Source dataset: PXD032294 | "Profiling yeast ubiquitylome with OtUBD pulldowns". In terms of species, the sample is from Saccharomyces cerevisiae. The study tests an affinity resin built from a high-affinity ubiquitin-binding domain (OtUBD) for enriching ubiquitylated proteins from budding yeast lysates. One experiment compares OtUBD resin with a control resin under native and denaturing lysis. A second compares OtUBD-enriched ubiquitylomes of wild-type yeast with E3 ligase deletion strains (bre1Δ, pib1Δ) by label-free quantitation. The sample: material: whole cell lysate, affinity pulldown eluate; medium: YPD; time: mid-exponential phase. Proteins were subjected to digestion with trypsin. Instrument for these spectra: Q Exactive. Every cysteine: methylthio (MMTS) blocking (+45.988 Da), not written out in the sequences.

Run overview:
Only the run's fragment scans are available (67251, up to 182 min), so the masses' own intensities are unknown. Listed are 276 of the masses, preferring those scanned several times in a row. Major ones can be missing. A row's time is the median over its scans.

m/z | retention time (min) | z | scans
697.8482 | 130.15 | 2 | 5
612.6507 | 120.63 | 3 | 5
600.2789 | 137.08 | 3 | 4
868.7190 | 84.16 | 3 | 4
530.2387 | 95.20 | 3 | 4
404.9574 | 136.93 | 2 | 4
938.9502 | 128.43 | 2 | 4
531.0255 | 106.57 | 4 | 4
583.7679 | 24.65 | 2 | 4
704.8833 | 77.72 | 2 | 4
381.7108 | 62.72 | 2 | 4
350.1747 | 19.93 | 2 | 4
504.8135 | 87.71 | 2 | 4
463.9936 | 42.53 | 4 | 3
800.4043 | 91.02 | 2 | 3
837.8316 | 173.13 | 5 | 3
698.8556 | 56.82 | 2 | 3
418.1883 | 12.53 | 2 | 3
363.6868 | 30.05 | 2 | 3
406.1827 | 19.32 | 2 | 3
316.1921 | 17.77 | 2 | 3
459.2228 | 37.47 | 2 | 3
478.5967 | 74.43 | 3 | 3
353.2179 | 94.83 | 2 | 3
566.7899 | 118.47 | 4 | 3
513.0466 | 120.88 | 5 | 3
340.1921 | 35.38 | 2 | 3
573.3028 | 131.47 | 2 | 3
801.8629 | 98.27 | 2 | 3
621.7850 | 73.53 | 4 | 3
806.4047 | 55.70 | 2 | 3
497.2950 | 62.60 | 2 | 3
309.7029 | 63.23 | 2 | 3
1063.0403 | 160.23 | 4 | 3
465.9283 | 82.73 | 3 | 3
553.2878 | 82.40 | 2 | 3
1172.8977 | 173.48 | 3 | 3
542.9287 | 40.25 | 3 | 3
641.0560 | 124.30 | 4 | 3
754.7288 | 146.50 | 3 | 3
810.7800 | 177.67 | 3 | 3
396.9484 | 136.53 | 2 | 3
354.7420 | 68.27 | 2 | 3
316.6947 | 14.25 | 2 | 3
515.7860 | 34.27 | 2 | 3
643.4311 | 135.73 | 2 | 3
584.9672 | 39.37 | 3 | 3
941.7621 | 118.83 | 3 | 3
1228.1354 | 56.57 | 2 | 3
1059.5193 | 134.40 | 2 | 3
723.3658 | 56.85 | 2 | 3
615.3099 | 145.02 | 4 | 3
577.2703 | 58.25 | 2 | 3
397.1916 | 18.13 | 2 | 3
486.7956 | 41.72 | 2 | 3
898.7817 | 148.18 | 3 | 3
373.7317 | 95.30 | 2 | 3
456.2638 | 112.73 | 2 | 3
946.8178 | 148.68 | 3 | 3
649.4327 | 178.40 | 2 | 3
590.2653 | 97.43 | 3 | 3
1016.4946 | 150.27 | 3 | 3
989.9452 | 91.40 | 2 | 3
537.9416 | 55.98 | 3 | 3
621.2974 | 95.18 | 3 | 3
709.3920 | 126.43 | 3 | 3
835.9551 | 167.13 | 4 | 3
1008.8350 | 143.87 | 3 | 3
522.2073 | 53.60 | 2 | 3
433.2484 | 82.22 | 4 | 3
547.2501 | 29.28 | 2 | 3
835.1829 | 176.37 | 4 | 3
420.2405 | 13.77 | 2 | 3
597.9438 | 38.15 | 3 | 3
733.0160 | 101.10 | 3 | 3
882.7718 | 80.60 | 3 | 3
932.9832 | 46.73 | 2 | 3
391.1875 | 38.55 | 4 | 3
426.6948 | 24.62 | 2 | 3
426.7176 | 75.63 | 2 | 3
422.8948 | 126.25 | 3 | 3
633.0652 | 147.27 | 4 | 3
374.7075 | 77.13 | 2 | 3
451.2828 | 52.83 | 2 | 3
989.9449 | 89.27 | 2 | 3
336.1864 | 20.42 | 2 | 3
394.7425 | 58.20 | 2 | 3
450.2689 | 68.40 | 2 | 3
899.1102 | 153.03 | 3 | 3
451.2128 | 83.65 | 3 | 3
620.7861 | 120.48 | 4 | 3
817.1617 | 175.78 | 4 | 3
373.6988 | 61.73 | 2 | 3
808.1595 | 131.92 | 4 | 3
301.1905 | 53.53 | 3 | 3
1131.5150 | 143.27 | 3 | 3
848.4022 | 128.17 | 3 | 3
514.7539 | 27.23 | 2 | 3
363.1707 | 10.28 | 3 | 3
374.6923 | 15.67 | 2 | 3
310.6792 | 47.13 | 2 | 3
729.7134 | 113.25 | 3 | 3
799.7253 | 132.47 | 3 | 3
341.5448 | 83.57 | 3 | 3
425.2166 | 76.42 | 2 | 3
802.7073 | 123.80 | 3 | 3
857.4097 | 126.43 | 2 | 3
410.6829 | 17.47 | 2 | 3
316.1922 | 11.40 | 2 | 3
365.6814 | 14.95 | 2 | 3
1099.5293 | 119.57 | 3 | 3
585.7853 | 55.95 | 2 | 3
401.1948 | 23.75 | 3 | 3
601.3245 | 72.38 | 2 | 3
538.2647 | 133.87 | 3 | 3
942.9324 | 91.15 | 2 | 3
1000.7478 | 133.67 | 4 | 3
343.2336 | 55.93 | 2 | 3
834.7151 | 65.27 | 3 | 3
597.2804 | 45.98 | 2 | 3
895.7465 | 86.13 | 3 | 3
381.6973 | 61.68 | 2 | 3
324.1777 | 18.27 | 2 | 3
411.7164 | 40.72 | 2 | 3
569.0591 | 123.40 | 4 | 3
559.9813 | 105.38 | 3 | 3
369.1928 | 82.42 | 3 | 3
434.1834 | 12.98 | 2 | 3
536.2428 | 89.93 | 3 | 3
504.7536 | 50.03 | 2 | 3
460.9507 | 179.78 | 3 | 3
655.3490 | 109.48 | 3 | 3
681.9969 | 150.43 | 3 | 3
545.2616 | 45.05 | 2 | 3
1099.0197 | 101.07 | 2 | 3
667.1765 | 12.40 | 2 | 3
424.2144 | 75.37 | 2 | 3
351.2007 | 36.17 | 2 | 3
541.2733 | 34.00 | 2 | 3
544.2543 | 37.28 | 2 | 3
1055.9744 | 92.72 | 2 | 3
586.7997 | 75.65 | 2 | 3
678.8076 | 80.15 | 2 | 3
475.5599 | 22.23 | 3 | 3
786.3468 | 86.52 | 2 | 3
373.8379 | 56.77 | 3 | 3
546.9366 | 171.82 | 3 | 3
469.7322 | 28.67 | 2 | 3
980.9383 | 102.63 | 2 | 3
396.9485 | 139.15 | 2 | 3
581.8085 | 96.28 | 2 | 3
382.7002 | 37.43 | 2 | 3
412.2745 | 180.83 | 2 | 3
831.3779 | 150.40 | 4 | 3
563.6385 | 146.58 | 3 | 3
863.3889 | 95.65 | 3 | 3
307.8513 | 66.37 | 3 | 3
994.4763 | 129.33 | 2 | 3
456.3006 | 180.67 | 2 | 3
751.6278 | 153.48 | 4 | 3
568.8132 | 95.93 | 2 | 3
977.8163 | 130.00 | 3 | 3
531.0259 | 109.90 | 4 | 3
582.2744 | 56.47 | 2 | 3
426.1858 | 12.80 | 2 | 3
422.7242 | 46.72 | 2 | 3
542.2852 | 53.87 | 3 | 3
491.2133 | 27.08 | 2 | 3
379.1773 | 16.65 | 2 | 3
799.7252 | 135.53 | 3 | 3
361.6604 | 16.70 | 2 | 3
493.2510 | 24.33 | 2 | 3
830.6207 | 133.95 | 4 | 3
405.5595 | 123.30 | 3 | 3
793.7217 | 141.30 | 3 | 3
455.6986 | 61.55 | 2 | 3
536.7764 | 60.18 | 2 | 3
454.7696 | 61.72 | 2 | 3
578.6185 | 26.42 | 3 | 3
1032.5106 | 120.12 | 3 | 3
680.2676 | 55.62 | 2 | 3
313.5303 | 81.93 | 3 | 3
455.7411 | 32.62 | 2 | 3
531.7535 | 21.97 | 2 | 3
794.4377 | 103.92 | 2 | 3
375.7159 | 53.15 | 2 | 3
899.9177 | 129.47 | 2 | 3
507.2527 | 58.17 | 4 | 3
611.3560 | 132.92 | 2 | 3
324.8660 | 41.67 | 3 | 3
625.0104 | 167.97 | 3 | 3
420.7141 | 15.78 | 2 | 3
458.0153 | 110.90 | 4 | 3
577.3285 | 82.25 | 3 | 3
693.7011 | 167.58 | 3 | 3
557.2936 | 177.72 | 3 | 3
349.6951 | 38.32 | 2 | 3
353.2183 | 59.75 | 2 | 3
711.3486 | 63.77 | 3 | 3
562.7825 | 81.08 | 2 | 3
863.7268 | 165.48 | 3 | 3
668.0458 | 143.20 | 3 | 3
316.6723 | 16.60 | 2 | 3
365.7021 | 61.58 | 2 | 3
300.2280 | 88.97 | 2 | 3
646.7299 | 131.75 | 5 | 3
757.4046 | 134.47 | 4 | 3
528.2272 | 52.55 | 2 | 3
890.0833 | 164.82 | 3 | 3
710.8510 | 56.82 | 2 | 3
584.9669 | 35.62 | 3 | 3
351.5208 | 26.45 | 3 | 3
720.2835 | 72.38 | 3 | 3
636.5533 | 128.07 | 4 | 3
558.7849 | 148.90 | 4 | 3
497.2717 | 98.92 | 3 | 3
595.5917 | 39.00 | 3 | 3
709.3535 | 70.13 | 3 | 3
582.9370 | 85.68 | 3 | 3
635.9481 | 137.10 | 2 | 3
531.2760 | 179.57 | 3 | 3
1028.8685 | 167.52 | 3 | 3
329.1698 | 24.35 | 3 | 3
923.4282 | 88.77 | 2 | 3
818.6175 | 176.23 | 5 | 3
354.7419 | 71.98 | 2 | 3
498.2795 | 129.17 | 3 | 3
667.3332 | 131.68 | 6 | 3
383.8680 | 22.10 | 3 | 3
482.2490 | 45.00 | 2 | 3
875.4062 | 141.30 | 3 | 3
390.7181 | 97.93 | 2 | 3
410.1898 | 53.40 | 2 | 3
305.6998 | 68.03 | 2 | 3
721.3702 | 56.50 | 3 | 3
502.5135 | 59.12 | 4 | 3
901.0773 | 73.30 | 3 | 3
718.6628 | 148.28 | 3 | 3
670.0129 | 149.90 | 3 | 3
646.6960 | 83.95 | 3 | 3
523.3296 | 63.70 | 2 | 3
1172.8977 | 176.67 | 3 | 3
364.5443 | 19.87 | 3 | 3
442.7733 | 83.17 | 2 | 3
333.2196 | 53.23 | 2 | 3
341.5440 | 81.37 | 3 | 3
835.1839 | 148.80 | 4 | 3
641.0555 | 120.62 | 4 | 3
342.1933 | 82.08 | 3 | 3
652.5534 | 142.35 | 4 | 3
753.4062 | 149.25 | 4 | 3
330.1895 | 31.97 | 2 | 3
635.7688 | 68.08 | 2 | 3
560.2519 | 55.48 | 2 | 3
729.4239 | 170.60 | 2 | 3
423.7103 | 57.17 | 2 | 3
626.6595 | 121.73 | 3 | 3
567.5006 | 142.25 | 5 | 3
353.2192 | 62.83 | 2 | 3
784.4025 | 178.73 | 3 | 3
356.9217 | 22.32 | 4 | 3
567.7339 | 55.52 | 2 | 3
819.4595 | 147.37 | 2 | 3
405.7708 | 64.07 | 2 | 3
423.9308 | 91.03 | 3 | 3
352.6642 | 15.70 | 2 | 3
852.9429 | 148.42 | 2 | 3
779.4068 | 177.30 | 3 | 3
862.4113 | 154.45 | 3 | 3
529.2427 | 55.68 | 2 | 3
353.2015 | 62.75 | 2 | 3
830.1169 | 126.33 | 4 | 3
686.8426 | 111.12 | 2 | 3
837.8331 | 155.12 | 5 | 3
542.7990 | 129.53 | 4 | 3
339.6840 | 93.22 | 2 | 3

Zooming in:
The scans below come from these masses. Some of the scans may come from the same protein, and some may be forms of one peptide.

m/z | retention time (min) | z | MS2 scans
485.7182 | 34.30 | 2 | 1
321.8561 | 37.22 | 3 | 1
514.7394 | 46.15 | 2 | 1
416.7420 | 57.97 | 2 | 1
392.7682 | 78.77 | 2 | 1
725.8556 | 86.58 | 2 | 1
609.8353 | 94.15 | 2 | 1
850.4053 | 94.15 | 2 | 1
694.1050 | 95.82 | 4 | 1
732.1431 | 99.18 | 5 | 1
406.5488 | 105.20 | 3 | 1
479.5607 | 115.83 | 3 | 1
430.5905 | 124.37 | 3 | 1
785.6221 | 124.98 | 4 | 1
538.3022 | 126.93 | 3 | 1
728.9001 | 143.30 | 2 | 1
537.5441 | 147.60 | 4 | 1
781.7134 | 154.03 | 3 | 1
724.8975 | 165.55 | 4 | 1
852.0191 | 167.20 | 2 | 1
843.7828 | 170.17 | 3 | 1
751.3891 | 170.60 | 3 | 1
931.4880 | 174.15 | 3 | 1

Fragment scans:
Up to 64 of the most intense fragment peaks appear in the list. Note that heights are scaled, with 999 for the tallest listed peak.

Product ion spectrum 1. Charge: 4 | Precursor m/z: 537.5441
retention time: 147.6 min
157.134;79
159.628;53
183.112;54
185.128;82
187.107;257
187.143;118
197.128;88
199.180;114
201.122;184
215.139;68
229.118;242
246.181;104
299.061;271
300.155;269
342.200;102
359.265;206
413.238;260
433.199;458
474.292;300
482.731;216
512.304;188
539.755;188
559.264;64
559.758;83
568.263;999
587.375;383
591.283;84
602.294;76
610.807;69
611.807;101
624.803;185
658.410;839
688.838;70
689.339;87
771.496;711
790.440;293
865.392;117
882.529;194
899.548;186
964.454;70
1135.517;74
Marked peaks:
246.181: y2+
359.265: y3+
474.292: y4+
587.375: y5+
658.410: y6+
771.496: y7+
899.548: y8+
865.392: b7+
433.199: b7++
964.454: b8+
482.731: b8++
539.755: b9++
1135.517: b10+
568.263: b10++
624.803: b11++
688.838: b12++
882.529: y8-NH3+
559.264: b10-H2O++
559.758: b10-NH3++
157.134: internal-IA-CO
185.128: internal-IA
201.122: internal-VE-CO
229.118: internal-VE
300.155: internal-ALD
342.200: internal-LDL
413.238: internal-IALD
689.339: b12++ iso1
Interpretation: HNNRDVEVNGLQIALDLVK
Chance of being right: 99%
Close rivals: nothing close

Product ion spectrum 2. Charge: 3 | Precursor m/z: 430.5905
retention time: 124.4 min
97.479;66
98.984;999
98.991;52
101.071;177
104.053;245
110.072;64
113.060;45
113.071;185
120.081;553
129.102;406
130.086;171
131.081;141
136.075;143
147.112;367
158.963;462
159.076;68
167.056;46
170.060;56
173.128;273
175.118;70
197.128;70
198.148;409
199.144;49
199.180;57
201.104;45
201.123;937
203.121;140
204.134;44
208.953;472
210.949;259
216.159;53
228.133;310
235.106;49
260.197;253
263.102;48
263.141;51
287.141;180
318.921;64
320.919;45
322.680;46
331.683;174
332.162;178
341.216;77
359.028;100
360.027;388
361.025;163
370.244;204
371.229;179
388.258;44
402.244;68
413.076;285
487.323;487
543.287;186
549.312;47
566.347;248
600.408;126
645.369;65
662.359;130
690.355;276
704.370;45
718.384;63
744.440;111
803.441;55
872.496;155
Marked peaks:
147.112: y1+
260.197: y2+
388.258: y3+
487.323: y4+
600.408: y5+
566.347: y9++
159.076: b2+
543.287: b5+
690.355: b6+
803.441: b7+
129.102: y1-H2O+
130.086: y1-NH3+
370.244: y3-H2O+
371.229: y3-NH3+
263.141: b5-H2O++
131.081: a2+
662.359: a6+
341.216: internal-LVQ
101.071: Imm-Q
120.081: Imm-F
Interpretation: GTLRDFLVQIK
Chance of being right: 99%
Close rivals: nothing close

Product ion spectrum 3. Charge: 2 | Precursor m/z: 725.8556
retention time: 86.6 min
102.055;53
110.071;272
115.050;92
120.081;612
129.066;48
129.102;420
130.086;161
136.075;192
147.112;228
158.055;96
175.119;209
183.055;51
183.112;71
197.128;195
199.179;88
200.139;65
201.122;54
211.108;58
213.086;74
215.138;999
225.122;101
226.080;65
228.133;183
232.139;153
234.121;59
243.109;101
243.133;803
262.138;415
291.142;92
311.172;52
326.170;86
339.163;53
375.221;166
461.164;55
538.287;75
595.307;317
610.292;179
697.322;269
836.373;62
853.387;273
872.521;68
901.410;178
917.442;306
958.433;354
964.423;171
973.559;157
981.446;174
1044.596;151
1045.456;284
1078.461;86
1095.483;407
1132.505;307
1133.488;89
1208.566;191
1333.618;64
Marked peaks:
147.112: y1+
262.138: y2+
375.221: y3+
538.287: y4+
595.307: y5+
853.387: y7+
981.446: y8+
1095.483: y9+
1208.566: y10+
243.133: b2+
129.102: y1-H2O+
130.086: y1-NH3+
964.423: y8-NH3+
1078.461: y9-NH3+
225.122: b2-H2O+
102.055: a1+
215.138: a2+
200.139: internal-LN-CO
228.133: internal-LN
243.109: internal-NQ
136.075: Imm-Y
Interpretation: ELLNQEEGYIDK
Chance of being right: 99%
Close rivals: nothing close

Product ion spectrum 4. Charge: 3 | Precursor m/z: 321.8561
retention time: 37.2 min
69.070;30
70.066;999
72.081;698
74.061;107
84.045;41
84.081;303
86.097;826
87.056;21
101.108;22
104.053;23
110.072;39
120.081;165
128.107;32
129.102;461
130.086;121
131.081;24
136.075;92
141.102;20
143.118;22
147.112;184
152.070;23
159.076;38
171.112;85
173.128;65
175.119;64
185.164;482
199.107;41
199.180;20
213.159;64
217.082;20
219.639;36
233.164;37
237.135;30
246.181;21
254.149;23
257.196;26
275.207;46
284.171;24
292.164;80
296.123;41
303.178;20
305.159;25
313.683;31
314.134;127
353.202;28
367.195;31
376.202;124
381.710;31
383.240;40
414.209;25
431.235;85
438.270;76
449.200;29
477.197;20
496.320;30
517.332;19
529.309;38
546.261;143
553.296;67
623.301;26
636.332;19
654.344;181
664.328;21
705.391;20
Marked peaks:
147.112: y1+
74.061: y1++
275.207: y2+
438.270: y3+
219.639: y3++
553.296: y4+
654.344: y5+
376.202: y6++
213.159: b2+
129.102: y1-H2O+
130.086: y1-NH3+
257.196: y2-H2O+
636.332: y5-H2O+
367.195: y6-H2O++
185.164: a2+
171.112: internal-PT-CO
199.107: internal-PT
217.082: internal-TD
292.164: internal-YK
296.123: internal-PTD-H2O
314.134: internal-PTD
477.197: internal-PTDY
70.066: Imm-P
72.081: Imm-V
84.081: Imm-K-NH3
86.097: Imm-L/I
101.108: Imm-K
136.075: Imm-Y
Interpretation: VIPTDYKK
Chance of being right: 99%
Close rivals: nothing close

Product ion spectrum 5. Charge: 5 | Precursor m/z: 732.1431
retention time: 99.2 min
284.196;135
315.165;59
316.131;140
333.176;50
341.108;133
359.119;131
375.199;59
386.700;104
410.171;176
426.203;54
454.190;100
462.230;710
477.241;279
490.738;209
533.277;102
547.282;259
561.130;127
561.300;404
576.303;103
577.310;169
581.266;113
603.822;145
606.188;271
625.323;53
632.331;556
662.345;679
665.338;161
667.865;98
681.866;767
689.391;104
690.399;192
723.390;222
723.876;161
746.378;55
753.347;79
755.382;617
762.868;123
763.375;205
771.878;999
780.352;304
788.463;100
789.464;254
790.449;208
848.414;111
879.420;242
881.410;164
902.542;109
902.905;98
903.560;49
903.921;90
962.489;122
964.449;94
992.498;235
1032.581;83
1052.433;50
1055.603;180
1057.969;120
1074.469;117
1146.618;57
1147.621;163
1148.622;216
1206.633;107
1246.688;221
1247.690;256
Marked peaks: nothing assigned
Interpretation: unidentified

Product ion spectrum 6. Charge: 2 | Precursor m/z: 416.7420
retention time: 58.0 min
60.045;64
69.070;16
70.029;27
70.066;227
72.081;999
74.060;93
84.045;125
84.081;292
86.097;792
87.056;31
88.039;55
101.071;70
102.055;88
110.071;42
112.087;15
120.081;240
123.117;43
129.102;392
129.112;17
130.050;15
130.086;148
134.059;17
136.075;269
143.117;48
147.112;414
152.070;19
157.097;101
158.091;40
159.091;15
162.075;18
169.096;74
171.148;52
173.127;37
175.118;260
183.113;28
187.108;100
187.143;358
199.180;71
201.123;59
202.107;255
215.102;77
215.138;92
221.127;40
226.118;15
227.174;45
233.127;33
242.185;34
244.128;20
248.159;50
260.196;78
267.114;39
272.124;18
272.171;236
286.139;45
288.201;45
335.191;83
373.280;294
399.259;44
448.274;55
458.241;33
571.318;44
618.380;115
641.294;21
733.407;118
Marked peaks:
147.112: y1+
248.159: y2+
335.191: y3+
448.274: y4+
618.380: y6+
733.407: y7+
215.102: b2+
272.124: b3+
129.102: y1-H2O+
130.086: y1-NH3+
187.108: a2+
244.128: a3+
286.139: internal-DGL
60.045: Imm-S
72.081: Imm-V
74.060: Imm-T
84.081: Imm-K-NH3
86.097: Imm-L/I
88.039: Imm-D
Interpretation: VDGLLSTK
Chance of being right: 99%
Close rivals: nothing close

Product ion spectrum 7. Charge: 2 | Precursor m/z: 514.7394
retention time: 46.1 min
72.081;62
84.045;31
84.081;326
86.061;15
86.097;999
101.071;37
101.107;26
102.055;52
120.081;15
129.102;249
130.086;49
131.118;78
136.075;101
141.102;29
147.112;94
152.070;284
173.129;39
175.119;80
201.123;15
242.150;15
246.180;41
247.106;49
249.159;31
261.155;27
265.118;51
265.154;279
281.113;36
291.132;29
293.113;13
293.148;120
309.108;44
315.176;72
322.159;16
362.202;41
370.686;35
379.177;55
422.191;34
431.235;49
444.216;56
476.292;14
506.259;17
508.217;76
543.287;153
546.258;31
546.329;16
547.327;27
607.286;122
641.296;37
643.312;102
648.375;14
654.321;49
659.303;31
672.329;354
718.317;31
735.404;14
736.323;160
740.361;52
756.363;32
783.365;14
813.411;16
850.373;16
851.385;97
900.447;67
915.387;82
Marked peaks: nothing assigned
Interpretation: none found

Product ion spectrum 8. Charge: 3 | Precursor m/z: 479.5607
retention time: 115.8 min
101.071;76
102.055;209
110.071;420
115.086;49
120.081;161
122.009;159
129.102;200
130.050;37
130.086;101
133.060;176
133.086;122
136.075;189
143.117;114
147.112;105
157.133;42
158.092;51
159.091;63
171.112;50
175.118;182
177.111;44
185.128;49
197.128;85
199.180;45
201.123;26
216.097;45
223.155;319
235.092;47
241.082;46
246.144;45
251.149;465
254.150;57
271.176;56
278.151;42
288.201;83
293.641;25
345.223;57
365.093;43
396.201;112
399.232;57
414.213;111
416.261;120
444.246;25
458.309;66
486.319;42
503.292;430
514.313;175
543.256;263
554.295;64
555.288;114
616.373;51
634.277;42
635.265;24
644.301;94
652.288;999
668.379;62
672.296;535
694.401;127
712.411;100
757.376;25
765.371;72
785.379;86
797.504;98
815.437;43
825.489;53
Marked peaks:
175.118: y1+
288.201: y2+
416.261: y3+
503.292: y4+
652.288: y5+
765.371: y6+
251.149: b2+
414.213: b3+
543.256: b4+
672.296: b5+
785.379: b6+
158.092: y1-NH3+
271.176: y2-NH3+
399.232: y3-NH3+
634.277: y5-H2O+
635.265: y5-NH3+
396.201: b3-H2O+
223.155: a2+
644.301: a5+
216.097: internal-SQ
365.093: internal-CSQ
101.071: Imm-Q
102.055: Imm-E
110.071: Imm-H
136.075: Imm-Y
Interpretation: HIYEEICSQLR
Chance of being right: 99%
Close rivals: nothing close

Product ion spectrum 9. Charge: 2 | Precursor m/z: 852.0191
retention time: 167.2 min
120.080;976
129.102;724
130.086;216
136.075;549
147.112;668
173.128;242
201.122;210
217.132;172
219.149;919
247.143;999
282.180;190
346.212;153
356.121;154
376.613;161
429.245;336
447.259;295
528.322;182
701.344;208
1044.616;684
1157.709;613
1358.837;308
Marked peaks:
147.112: y1+
1044.616: y9+
1157.709: y10+
247.143: b2+
346.212: b3+
447.259: b4+
129.102: y1-H2O+
130.086: y1-NH3+
429.245: b4-H2O+
219.149: a2+
173.128: internal-VT-CO
201.122: internal-VT
120.080: Imm-F
Interpretation: FVVTVIKDLLDLTVK
Chance of being right: 90%
Close rivals: nothing close

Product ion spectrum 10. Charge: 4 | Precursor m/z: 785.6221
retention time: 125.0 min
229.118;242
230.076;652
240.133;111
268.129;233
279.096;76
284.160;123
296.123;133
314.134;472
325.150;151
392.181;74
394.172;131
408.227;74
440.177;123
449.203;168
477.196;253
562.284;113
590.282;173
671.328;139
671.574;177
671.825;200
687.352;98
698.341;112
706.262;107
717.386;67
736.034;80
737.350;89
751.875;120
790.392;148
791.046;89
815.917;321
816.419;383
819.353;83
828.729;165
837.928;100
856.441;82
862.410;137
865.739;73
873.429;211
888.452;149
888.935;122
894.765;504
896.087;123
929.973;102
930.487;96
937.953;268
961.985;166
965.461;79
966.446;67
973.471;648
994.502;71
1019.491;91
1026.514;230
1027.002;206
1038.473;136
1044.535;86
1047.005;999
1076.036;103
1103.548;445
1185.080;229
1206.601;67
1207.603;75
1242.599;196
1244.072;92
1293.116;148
Marked peaks:
408.227: y6++
687.352: y11++
751.875: y12++
815.917: y13++
873.429: y14++
937.953: y15++
973.471: y16++
1047.005: y17++
698.341: y17+++
1103.548: y18++
736.034: y18+++
1185.080: y19++
790.392: y19+++
1242.599: y20++
828.729: y20+++
1293.116: y21++
862.410: y21+++
894.765: y22+++
229.118: b2+
268.129: b3-H2O+
325.150: b4-H2O+
440.177: b5-H2O+
230.076: internal-GGD
279.096: internal-DY
296.123: internal-DPT-H2O
314.134: internal-DPT
392.181: internal-DYL
477.196: internal-PTDY
590.282: internal-PTDYL
737.350: internal-PTDYLF
816.419: y13++ iso1
Interpretation: EVGGDPTDYLFAEDKENALMEQNRLER
Chance of being right: 99%
Close rivals: nothing close

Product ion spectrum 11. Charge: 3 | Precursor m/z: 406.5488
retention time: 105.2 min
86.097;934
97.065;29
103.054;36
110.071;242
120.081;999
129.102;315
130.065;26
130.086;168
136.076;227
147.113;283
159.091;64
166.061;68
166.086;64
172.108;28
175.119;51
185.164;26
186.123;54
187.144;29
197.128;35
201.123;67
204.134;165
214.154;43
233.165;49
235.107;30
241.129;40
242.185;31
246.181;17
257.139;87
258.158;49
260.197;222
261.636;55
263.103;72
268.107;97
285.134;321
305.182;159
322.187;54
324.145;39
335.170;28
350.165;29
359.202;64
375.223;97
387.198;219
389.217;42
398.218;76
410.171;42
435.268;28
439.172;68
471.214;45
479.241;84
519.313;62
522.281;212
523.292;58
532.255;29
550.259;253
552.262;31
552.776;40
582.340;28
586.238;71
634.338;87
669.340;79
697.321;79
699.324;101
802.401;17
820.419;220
Marked peaks:
147.113: y1+
204.134: y2+
305.182: y3+
519.313: y5+
634.338: y6+
820.419: y7+
479.241: y8++
552.776: y9++
398.218: b3+
699.324: b5+
350.165: b5++
129.102: y1-H2O+
130.086: y1-NH3+
186.123: y2-H2O+
802.401: y7-H2O+
233.165: a2+
257.139: internal-FH-CO
285.134: internal-FH
324.145: internal-HW
439.172: internal-HWD
471.214: internal-FHW
586.238: internal-FHWD
86.097: Imm-L/I
110.071: Imm-H
120.081: Imm-F
159.091: Imm-W
Interpretation: IFHWDLTTGK
Chance of being right: 99%
Close rivals: nothing close

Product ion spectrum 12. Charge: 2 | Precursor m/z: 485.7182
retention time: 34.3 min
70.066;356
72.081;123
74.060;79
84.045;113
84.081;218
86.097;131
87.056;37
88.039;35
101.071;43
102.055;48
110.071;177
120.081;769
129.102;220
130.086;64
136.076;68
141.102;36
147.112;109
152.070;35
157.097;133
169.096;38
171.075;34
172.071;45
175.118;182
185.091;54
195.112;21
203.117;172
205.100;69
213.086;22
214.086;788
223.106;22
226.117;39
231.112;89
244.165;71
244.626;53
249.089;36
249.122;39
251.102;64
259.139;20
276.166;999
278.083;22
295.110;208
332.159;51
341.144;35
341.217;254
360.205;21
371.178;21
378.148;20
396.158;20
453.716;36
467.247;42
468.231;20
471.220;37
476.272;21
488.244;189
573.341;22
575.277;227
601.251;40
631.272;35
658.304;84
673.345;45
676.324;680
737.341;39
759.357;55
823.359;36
Marked peaks:
175.118: y1+
276.166: y2+
488.244: y4+
244.626: y4++
575.277: y5+
676.324: y6+
823.359: y7+
295.110: b2+
396.158: b3+
259.139: y2-NH3+
471.220: y4-NH3+
759.357: y7-CH4SO+
231.112: b2-CH4SO+
332.159: b3-CH4SO+
378.148: b3-H2O+
631.272: b6-CH4SO+
453.716: parent-CH4SO++
157.097: internal-SP-CO
185.091: internal-SP
213.086: internal-PD
249.089: internal-M[Oxidation]T
70.066: Imm-P
74.060: Imm-T
88.039: Imm-D
120.081: Imm-F
Interpretation: FM[Oxidation]TSPDTR
Chance of being right: 99%
Close rivals: nothing close

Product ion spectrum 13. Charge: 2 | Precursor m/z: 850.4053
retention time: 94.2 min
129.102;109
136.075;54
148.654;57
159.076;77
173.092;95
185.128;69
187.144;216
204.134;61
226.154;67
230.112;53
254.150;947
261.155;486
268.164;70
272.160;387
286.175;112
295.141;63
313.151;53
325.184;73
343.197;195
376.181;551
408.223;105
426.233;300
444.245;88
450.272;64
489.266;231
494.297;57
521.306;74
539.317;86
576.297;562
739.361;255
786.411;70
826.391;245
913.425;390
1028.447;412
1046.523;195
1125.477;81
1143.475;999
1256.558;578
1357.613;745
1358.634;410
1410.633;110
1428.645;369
Marked peaks:
204.134: y2+
261.155: y3+
376.181: y4+
489.266: y5+
576.297: y6+
739.361: y7+
826.391: y8+
913.425: y9+
1028.447: y10+
1143.475: y11+
1256.558: y12+
1357.613: y13+
1428.645: y14+
159.076: b2+
272.160: b3+
343.197: b4+
444.245: b5+
129.102: y1-H2O+
1410.633: y14-H2O+
254.150: b3-H2O+
325.184: b4-H2O+
426.233: b5-H2O+
539.317: b6-H2O+
173.092: internal-AT
185.128: internal-IA
268.164: internal-TIA-H2O
286.175: internal-TIA
136.075: Imm-Y
Interpretation: GTIATLDDSSYSIDGGK
Chance of being right: 99%
Close rivals: nothing close

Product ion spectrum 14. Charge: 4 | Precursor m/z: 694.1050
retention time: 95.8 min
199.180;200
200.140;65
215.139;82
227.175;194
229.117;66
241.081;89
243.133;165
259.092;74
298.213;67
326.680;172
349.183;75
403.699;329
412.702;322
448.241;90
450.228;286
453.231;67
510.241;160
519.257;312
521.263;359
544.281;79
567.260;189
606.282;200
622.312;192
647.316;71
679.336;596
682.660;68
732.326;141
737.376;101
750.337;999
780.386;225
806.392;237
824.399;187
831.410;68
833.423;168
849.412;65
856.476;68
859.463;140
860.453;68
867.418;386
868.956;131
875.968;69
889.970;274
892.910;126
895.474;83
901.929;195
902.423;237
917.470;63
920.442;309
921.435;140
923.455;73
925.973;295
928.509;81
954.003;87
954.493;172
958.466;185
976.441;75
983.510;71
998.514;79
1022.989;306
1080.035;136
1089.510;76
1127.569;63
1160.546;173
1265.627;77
Marked peaks:
349.183: y3+
450.228: y4+
521.263: y5+
622.312: y6+
679.336: y7+
780.386: y8+
867.418: y9+
868.956: y16++
925.973: y17++
510.241: b4+
567.260: b5+
737.376: b7+
824.399: b8+
412.702: b8++
923.455: b9+
519.257: b10++
1265.627: b12+
833.423: b15++
889.970: b16++
954.003: b17++
849.412: y9-H2O+
860.453: y16-NH3++
917.470: y17-NH3++
806.392: b8-H2O+
403.699: b8-H2O++
453.231: b9-H2O++
895.474: a9+
229.117: internal-LD
Interpretation: SRHEGLGSVNLDRPFLQSTGTATSSR
Chance of being right: 99%
Close rivals: nothing close

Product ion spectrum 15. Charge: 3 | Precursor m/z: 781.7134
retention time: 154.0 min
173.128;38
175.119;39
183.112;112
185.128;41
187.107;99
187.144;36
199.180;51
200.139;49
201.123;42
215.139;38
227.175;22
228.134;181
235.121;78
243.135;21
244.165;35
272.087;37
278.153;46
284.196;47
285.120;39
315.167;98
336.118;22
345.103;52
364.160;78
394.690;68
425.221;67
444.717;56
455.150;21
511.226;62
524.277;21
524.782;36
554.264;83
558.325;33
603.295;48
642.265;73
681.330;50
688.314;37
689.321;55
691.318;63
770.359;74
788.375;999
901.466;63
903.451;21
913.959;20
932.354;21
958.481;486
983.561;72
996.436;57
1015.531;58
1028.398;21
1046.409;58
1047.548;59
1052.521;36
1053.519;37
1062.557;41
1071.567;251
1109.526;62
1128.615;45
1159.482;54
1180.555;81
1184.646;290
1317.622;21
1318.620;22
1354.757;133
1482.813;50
Marked peaks:
278.153: y2+
425.221: y3+
554.264: y4+
691.318: y5+
788.375: y6+
394.690: y6++
901.466: y7+
958.481: y8+
1071.567: y9+
1184.646: y10+
1354.757: y12+
1482.813: y14+
913.959: y18++
228.134: b3+
315.167: b4+
1046.409: b13+
1159.482: b14+
770.359: y6-H2O+
1028.398: b13-H2O+
200.139: a3+
187.107: internal-VS
199.180: internal-IL-CO
227.175: internal-IL
235.121: internal-PH
284.196: internal-GIL
345.103: internal-DGN[Deamidated]G
364.160: internal-PHE
511.226: internal-PHEF
642.265: internal-PHEFM
Interpretation: GAVSSDGN[Deamidated]GDGAGILLGIPHEFMK
Chance of being right: 90%
Close rivals: nothing close

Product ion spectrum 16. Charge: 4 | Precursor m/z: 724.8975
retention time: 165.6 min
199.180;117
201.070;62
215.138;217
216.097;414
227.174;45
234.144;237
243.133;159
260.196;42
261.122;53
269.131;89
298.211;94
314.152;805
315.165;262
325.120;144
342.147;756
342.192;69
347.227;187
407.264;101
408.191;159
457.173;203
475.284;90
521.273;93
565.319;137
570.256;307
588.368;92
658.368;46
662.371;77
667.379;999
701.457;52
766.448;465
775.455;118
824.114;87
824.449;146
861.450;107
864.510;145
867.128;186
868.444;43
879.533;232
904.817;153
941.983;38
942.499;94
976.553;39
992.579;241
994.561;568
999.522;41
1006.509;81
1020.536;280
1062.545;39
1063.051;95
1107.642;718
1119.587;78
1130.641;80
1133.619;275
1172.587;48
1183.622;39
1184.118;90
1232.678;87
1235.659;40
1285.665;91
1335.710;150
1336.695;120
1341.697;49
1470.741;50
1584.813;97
Marked peaks:
234.144: y2+
347.227: y3+
475.284: y4+
588.368: y5+
701.457: y6+
864.510: y7+
992.579: y8+
565.319: y9++
1235.659: y21++
824.114: y21+++
867.128: y22+++
904.817: y23+++
298.211: b3+
1183.622: y20-NH3++
824.449: y21+++ iso1
1184.118: y20-NH3++ iso1
Interpretation: ALLESDESLRELLLNAHQYLIQLSK
Chance of being right: 90%
Close rivals: nothing close

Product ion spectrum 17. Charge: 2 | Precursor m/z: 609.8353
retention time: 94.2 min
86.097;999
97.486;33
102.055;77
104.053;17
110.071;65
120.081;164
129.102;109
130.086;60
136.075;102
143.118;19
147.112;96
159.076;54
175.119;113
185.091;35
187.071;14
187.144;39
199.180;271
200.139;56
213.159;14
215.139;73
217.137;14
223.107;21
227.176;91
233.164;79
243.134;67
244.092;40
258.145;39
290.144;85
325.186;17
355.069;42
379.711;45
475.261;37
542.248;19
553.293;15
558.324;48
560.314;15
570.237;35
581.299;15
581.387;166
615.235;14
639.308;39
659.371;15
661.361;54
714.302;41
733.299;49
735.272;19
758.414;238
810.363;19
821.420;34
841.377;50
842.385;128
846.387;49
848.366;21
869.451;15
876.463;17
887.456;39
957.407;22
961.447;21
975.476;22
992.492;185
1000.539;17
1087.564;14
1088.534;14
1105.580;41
Marked peaks:
147.112: y1+
560.314: y4+
821.420: y6+
992.492: y8+
1105.580: y9+
553.293: y9++
227.176: b2+
129.102: y1-H2O+
130.086: y1-NH3+
975.476: y8-NH3+
1088.534: y9-NH3+
199.180: a2+
86.097: Imm-L/I
110.071: Imm-H
120.081: Imm-F
136.075: Imm-Y
Interpretation: ILGNFNHYLK
Chance of being right: 99%
Close rivals: nothing close

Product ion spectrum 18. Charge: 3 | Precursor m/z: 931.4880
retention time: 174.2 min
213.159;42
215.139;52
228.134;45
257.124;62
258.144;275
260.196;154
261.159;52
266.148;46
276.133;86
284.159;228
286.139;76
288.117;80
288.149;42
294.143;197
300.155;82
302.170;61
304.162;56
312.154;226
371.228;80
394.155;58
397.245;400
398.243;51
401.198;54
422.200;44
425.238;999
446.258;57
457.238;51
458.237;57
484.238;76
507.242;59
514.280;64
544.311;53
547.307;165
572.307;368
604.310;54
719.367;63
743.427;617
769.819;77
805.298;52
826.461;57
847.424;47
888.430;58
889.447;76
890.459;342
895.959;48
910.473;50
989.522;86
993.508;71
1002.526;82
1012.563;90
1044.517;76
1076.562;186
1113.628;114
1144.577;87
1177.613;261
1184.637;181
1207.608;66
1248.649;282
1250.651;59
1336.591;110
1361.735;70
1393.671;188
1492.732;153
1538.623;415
Marked peaks:
260.196: y2+
446.258: y4+
547.307: y5+
743.427: y7+
890.459: y8+
989.522: y9+
1076.562: y10+
1177.613: y11+
1248.649: y12+
1361.735: y13+
312.154: b3+
425.238: b4+
572.307: b5+
719.367: b6+
847.424: b7+
826.461: y8-CH4SO+
1012.563: y10-CH4SO+
294.143: b3-H2O+
1044.517: b9-H2O+
284.159: a3+
397.245: a4+
544.311: a5+
213.159: internal-VL
215.139: internal-TL
257.124: internal-QQ
261.159: internal-LF
276.133: internal-FQ
288.117: internal-TAD
300.155: internal-ADL
457.238: internal-QNTL
484.238: internal-PVTAD
Interpretation: [Gln->pyro-Glu]-QTVLFFQNTLQQIATSVM[Oxidation]PVTADLK
Chance of being right: 99%
Close rivals: nothing close

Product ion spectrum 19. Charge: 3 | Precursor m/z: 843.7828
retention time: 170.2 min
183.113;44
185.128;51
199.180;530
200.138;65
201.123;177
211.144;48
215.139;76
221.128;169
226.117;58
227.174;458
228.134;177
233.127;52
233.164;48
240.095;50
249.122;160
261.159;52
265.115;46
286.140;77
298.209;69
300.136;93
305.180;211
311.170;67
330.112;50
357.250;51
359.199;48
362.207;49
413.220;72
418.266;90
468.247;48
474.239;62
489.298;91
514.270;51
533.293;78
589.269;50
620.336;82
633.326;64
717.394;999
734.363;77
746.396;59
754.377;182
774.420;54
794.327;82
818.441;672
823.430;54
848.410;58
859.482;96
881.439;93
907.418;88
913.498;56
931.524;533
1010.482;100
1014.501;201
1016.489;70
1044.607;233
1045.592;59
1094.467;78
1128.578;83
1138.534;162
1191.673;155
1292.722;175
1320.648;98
Marked peaks:
305.180: y3+
418.266: y4+
489.298: y5+
620.336: y6+
717.394: y7+
359.199: y7++
818.441: y8+
931.524: y9+
1044.607: y10+
1191.673: y11+
1292.722: y12+
227.174: b2+
298.209: b3+
633.326: b6+
734.363: b7+
881.439: b8+
1010.482: b9+
1138.534: b10+
201.123: y4-NH3++
1320.648: b12-H2O+
199.180: a2+
185.128: internal-LA
200.138: internal-QV-CO
215.139: internal-LT
221.128: internal-TF-CO
228.134: internal-QV
233.164: internal-FL-CO
249.122: internal-TF
261.159: internal-FL
265.115: internal-YT
300.136: internal-PMA
362.207: internal-TFL
413.220: internal-PMAL
514.270: internal-PMALT
Interpretation: LLAN[Deamidated]GYTFEQVTFLLTPMALTGK
Chance of being right: 95%
Close rivals: nothing close

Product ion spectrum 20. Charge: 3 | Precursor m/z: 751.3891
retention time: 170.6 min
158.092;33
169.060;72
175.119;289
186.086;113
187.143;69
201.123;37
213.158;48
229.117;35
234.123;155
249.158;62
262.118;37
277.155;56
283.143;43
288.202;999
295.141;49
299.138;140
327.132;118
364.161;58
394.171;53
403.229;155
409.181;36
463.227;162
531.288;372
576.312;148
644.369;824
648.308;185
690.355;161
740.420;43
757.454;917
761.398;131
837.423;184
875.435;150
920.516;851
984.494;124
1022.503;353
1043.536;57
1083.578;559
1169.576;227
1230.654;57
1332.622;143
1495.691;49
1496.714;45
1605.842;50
Marked peaks:
175.119: y1+
288.202: y2+
403.229: y3+
531.288: y4+
644.369: y5+
757.454: y6+
920.516: y7+
1083.578: y8+
1230.654: y9+
186.086: b2+
283.143: b3+
648.308: b6+
761.398: b7+
875.435: b8+
1022.503: b9+
1169.576: b10+
1332.622: b11+
1495.691: b12+
740.420: y6-NH3+
169.060: b2-NH3+
394.171: b4-H2O+
158.092: a2+
201.123: internal-DL-CO
213.158: internal-VI
229.117: internal-DL
234.123: internal-NF-CO
249.158: internal-YL-CO
262.118: internal-NF
277.155: internal-YL
295.141: internal-FF
299.138: internal-YY-CO
327.132: internal-YY
364.161: internal-PEH
463.227: internal-PEHV
576.312: internal-PEHVI
690.355: internal-PEHVIN
Interpretation: GQPEHVINFFYYLIQDLR
Chance of being right: 99%
Close rivals: nothing close

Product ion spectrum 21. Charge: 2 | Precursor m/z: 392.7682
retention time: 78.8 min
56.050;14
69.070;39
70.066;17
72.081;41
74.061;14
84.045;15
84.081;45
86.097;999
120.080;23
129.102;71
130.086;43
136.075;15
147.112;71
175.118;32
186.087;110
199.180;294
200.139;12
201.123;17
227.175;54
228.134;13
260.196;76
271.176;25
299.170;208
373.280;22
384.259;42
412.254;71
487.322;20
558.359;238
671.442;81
Marked peaks:
147.112: y1+
260.196: y2+
373.280: y3+
487.322: y4+
558.359: y5+
671.442: y6+
227.175: b2+
412.254: b4+
129.102: y1-H2O+
130.086: y1-NH3+
199.180: a2+
384.259: a4+
186.087: internal-AN
200.139: internal-NI-CO
228.134: internal-NI
299.170: internal-IAN
84.081: Imm-K-NH3
86.097: Imm-L/I
Interpretation: IIANIIK
Chance of being right: 40%
Close rivals: IIANLIK - 40%; ILANILK - 15%
The I/L forms fit the peaks equally well.

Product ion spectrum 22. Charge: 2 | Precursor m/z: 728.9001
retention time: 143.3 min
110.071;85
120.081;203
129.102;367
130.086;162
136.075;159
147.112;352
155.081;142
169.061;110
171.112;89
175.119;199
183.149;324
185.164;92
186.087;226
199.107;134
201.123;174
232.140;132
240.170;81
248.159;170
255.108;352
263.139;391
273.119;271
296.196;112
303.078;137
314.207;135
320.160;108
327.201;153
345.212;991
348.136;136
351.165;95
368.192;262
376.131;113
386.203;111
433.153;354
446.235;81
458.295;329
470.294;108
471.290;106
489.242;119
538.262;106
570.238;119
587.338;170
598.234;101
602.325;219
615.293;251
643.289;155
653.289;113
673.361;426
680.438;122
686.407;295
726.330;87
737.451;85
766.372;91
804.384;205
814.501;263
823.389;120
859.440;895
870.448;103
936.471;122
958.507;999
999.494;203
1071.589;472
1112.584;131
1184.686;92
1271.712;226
Marked peaks:
175.119: y1+
232.140: y2+
489.242: y4+
602.325: y5+
673.361: y6+
859.440: y7+
958.507: y8+
1071.589: y9+
1184.686: y10+
1271.712: y11+
186.087: b2+
273.119: b3+
386.203: b4+
169.061: b2-NH3+
255.108: b3-H2O+
368.192: b4-H2O+
296.196: internal-SLI-H2O
314.207: internal-SLI
Interpretation: GQSLIVWAIQEGR
Chance of being right: 99%
Close rivals: nothing close

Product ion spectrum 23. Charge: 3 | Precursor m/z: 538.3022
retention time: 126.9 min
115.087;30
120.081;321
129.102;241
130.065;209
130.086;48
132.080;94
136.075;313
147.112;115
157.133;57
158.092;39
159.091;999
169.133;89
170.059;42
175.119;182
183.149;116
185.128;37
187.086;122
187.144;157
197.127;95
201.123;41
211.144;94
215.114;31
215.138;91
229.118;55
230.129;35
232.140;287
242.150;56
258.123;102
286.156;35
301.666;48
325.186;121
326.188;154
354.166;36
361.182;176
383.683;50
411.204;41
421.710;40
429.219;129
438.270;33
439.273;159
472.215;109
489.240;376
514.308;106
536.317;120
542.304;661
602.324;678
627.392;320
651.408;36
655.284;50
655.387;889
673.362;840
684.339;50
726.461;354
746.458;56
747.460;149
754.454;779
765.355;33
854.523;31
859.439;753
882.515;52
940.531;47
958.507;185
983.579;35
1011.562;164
Relative to scan 22, the neutral mass is about 156.10 Da heavier. Recurring here: scan 22's y1+, y2+, y4+, y5+, y6+, y7+ and y8+. Moved by the same mass: scan 22's b3+ to 429.219 (b4+ here), b4+ to 542.304 (b5+ here).
Marked peaks:
175.119: y1+
232.140: y2+
361.182: y3+
489.240: y4+
602.324: y5+
301.666: y5++
673.362: y6+
859.439: y7+
958.507: y8+
429.219: b4+
215.114: b4++
542.304: b5+
655.387: b6+
754.454: b7+
940.531: b8+
1011.562: b9+
158.092: y1-NH3+
472.215: y4-NH3+
421.710: y7-NH3++
411.204: b4-H2O+
514.308: a5+
627.392: a6+
726.461: a7+
983.579: a9+
157.133: internal-AI-CO
185.128: internal-AI
201.123: internal-SL
230.129: internal-WA-CO
242.150: internal-IQ
258.123: internal-WA
286.156: internal-VW
159.091: Imm-W
Interpretation: RGQSLIVWAIQEGR
Chance of being right: 99%
Close rivals: nothing close

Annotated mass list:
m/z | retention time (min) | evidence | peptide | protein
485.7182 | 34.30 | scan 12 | FM[Oxidation]TSPDTR | CRM1
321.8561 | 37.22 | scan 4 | VIPTDYKK | GLT1
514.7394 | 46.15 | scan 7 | not assigned | -
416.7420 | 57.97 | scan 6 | VDGLLSTK | SLN1
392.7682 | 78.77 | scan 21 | IIANIIK (I or L uncertain) | CRM1 (or a close relative)
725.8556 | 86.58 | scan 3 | ELLNQEEGYIDK | INP53
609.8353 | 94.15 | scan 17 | ILGNFNHYLK | GLT1
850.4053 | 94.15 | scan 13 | GTIATLDDSSYSIDGGK | GLT1
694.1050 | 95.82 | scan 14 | SRHEGLGSVNLDRPFLQSTGTATSSR | SLN1
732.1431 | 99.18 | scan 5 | not assigned | -
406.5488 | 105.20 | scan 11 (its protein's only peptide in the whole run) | IFHWDLTTGK | CAF4 (rests on one peptide)
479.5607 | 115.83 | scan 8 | HIYEEICSQLR | CRM1
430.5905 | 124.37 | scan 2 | GTLRDFLVQIK | CRM1
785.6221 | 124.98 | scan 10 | EVGGDPTDYLFAEDKENALMEQNRLER | CRM1
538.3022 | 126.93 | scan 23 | RGQSLIVWAIQEGR | GLT1
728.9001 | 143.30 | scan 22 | GQSLIVWAIQEGR | GLT1
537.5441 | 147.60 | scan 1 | HNNRDVEVNGLQIALDLVK | CRM1
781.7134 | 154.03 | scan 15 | GAVSSDGN[Deamidated]GDGAGILLGIPHEFMK | GLT1
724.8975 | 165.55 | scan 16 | ALLESDESLRELLLNAHQYLIQLSK | CRM1
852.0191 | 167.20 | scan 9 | FVVTVIKDLLDLTVK | CRM1
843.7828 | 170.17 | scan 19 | LLAN[Deamidated]GYTFEQVTFLLTPMALTGK | GLT1
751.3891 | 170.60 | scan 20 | GQPEHVINFFYYLIQDLR | GLT1
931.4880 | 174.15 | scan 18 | [Gln->pyro-Glu]-QTVLFFQNTLQQIATSVM[Oxidation]PVTADLK | CRM1

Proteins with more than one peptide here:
- Scans 1, 2, 8, 9, 10, 12, 16, 18 and 21: 9 peptides of Exportin-1 (CRM1, P30822). These scans cover residues 242-249, 274-298, 328-352, 418-428, 527-541, 698-704, 895-913 and 1030-1067 of its 1084 residues. 1 of the peptides could also come from a close relative.
- Scans 4, 13, 15, 17, 19, 20, 22 and 23: 8 peptides of Glutamate synthase [NADH] (GLT1, Q12680). These scans cover residues 85-108, 516-538, 1213-1230, 1531-1540, 1545-1552, 2069-2085 and 2094-2107 of its 2145 residues.
- Scans 6 and 14: 2 peptides of Osmosensing histidine protein kinase SLN1 (SLN1, P39928). These scans cover residues 1048-1073 and 1150-1157 of its 1220 residues.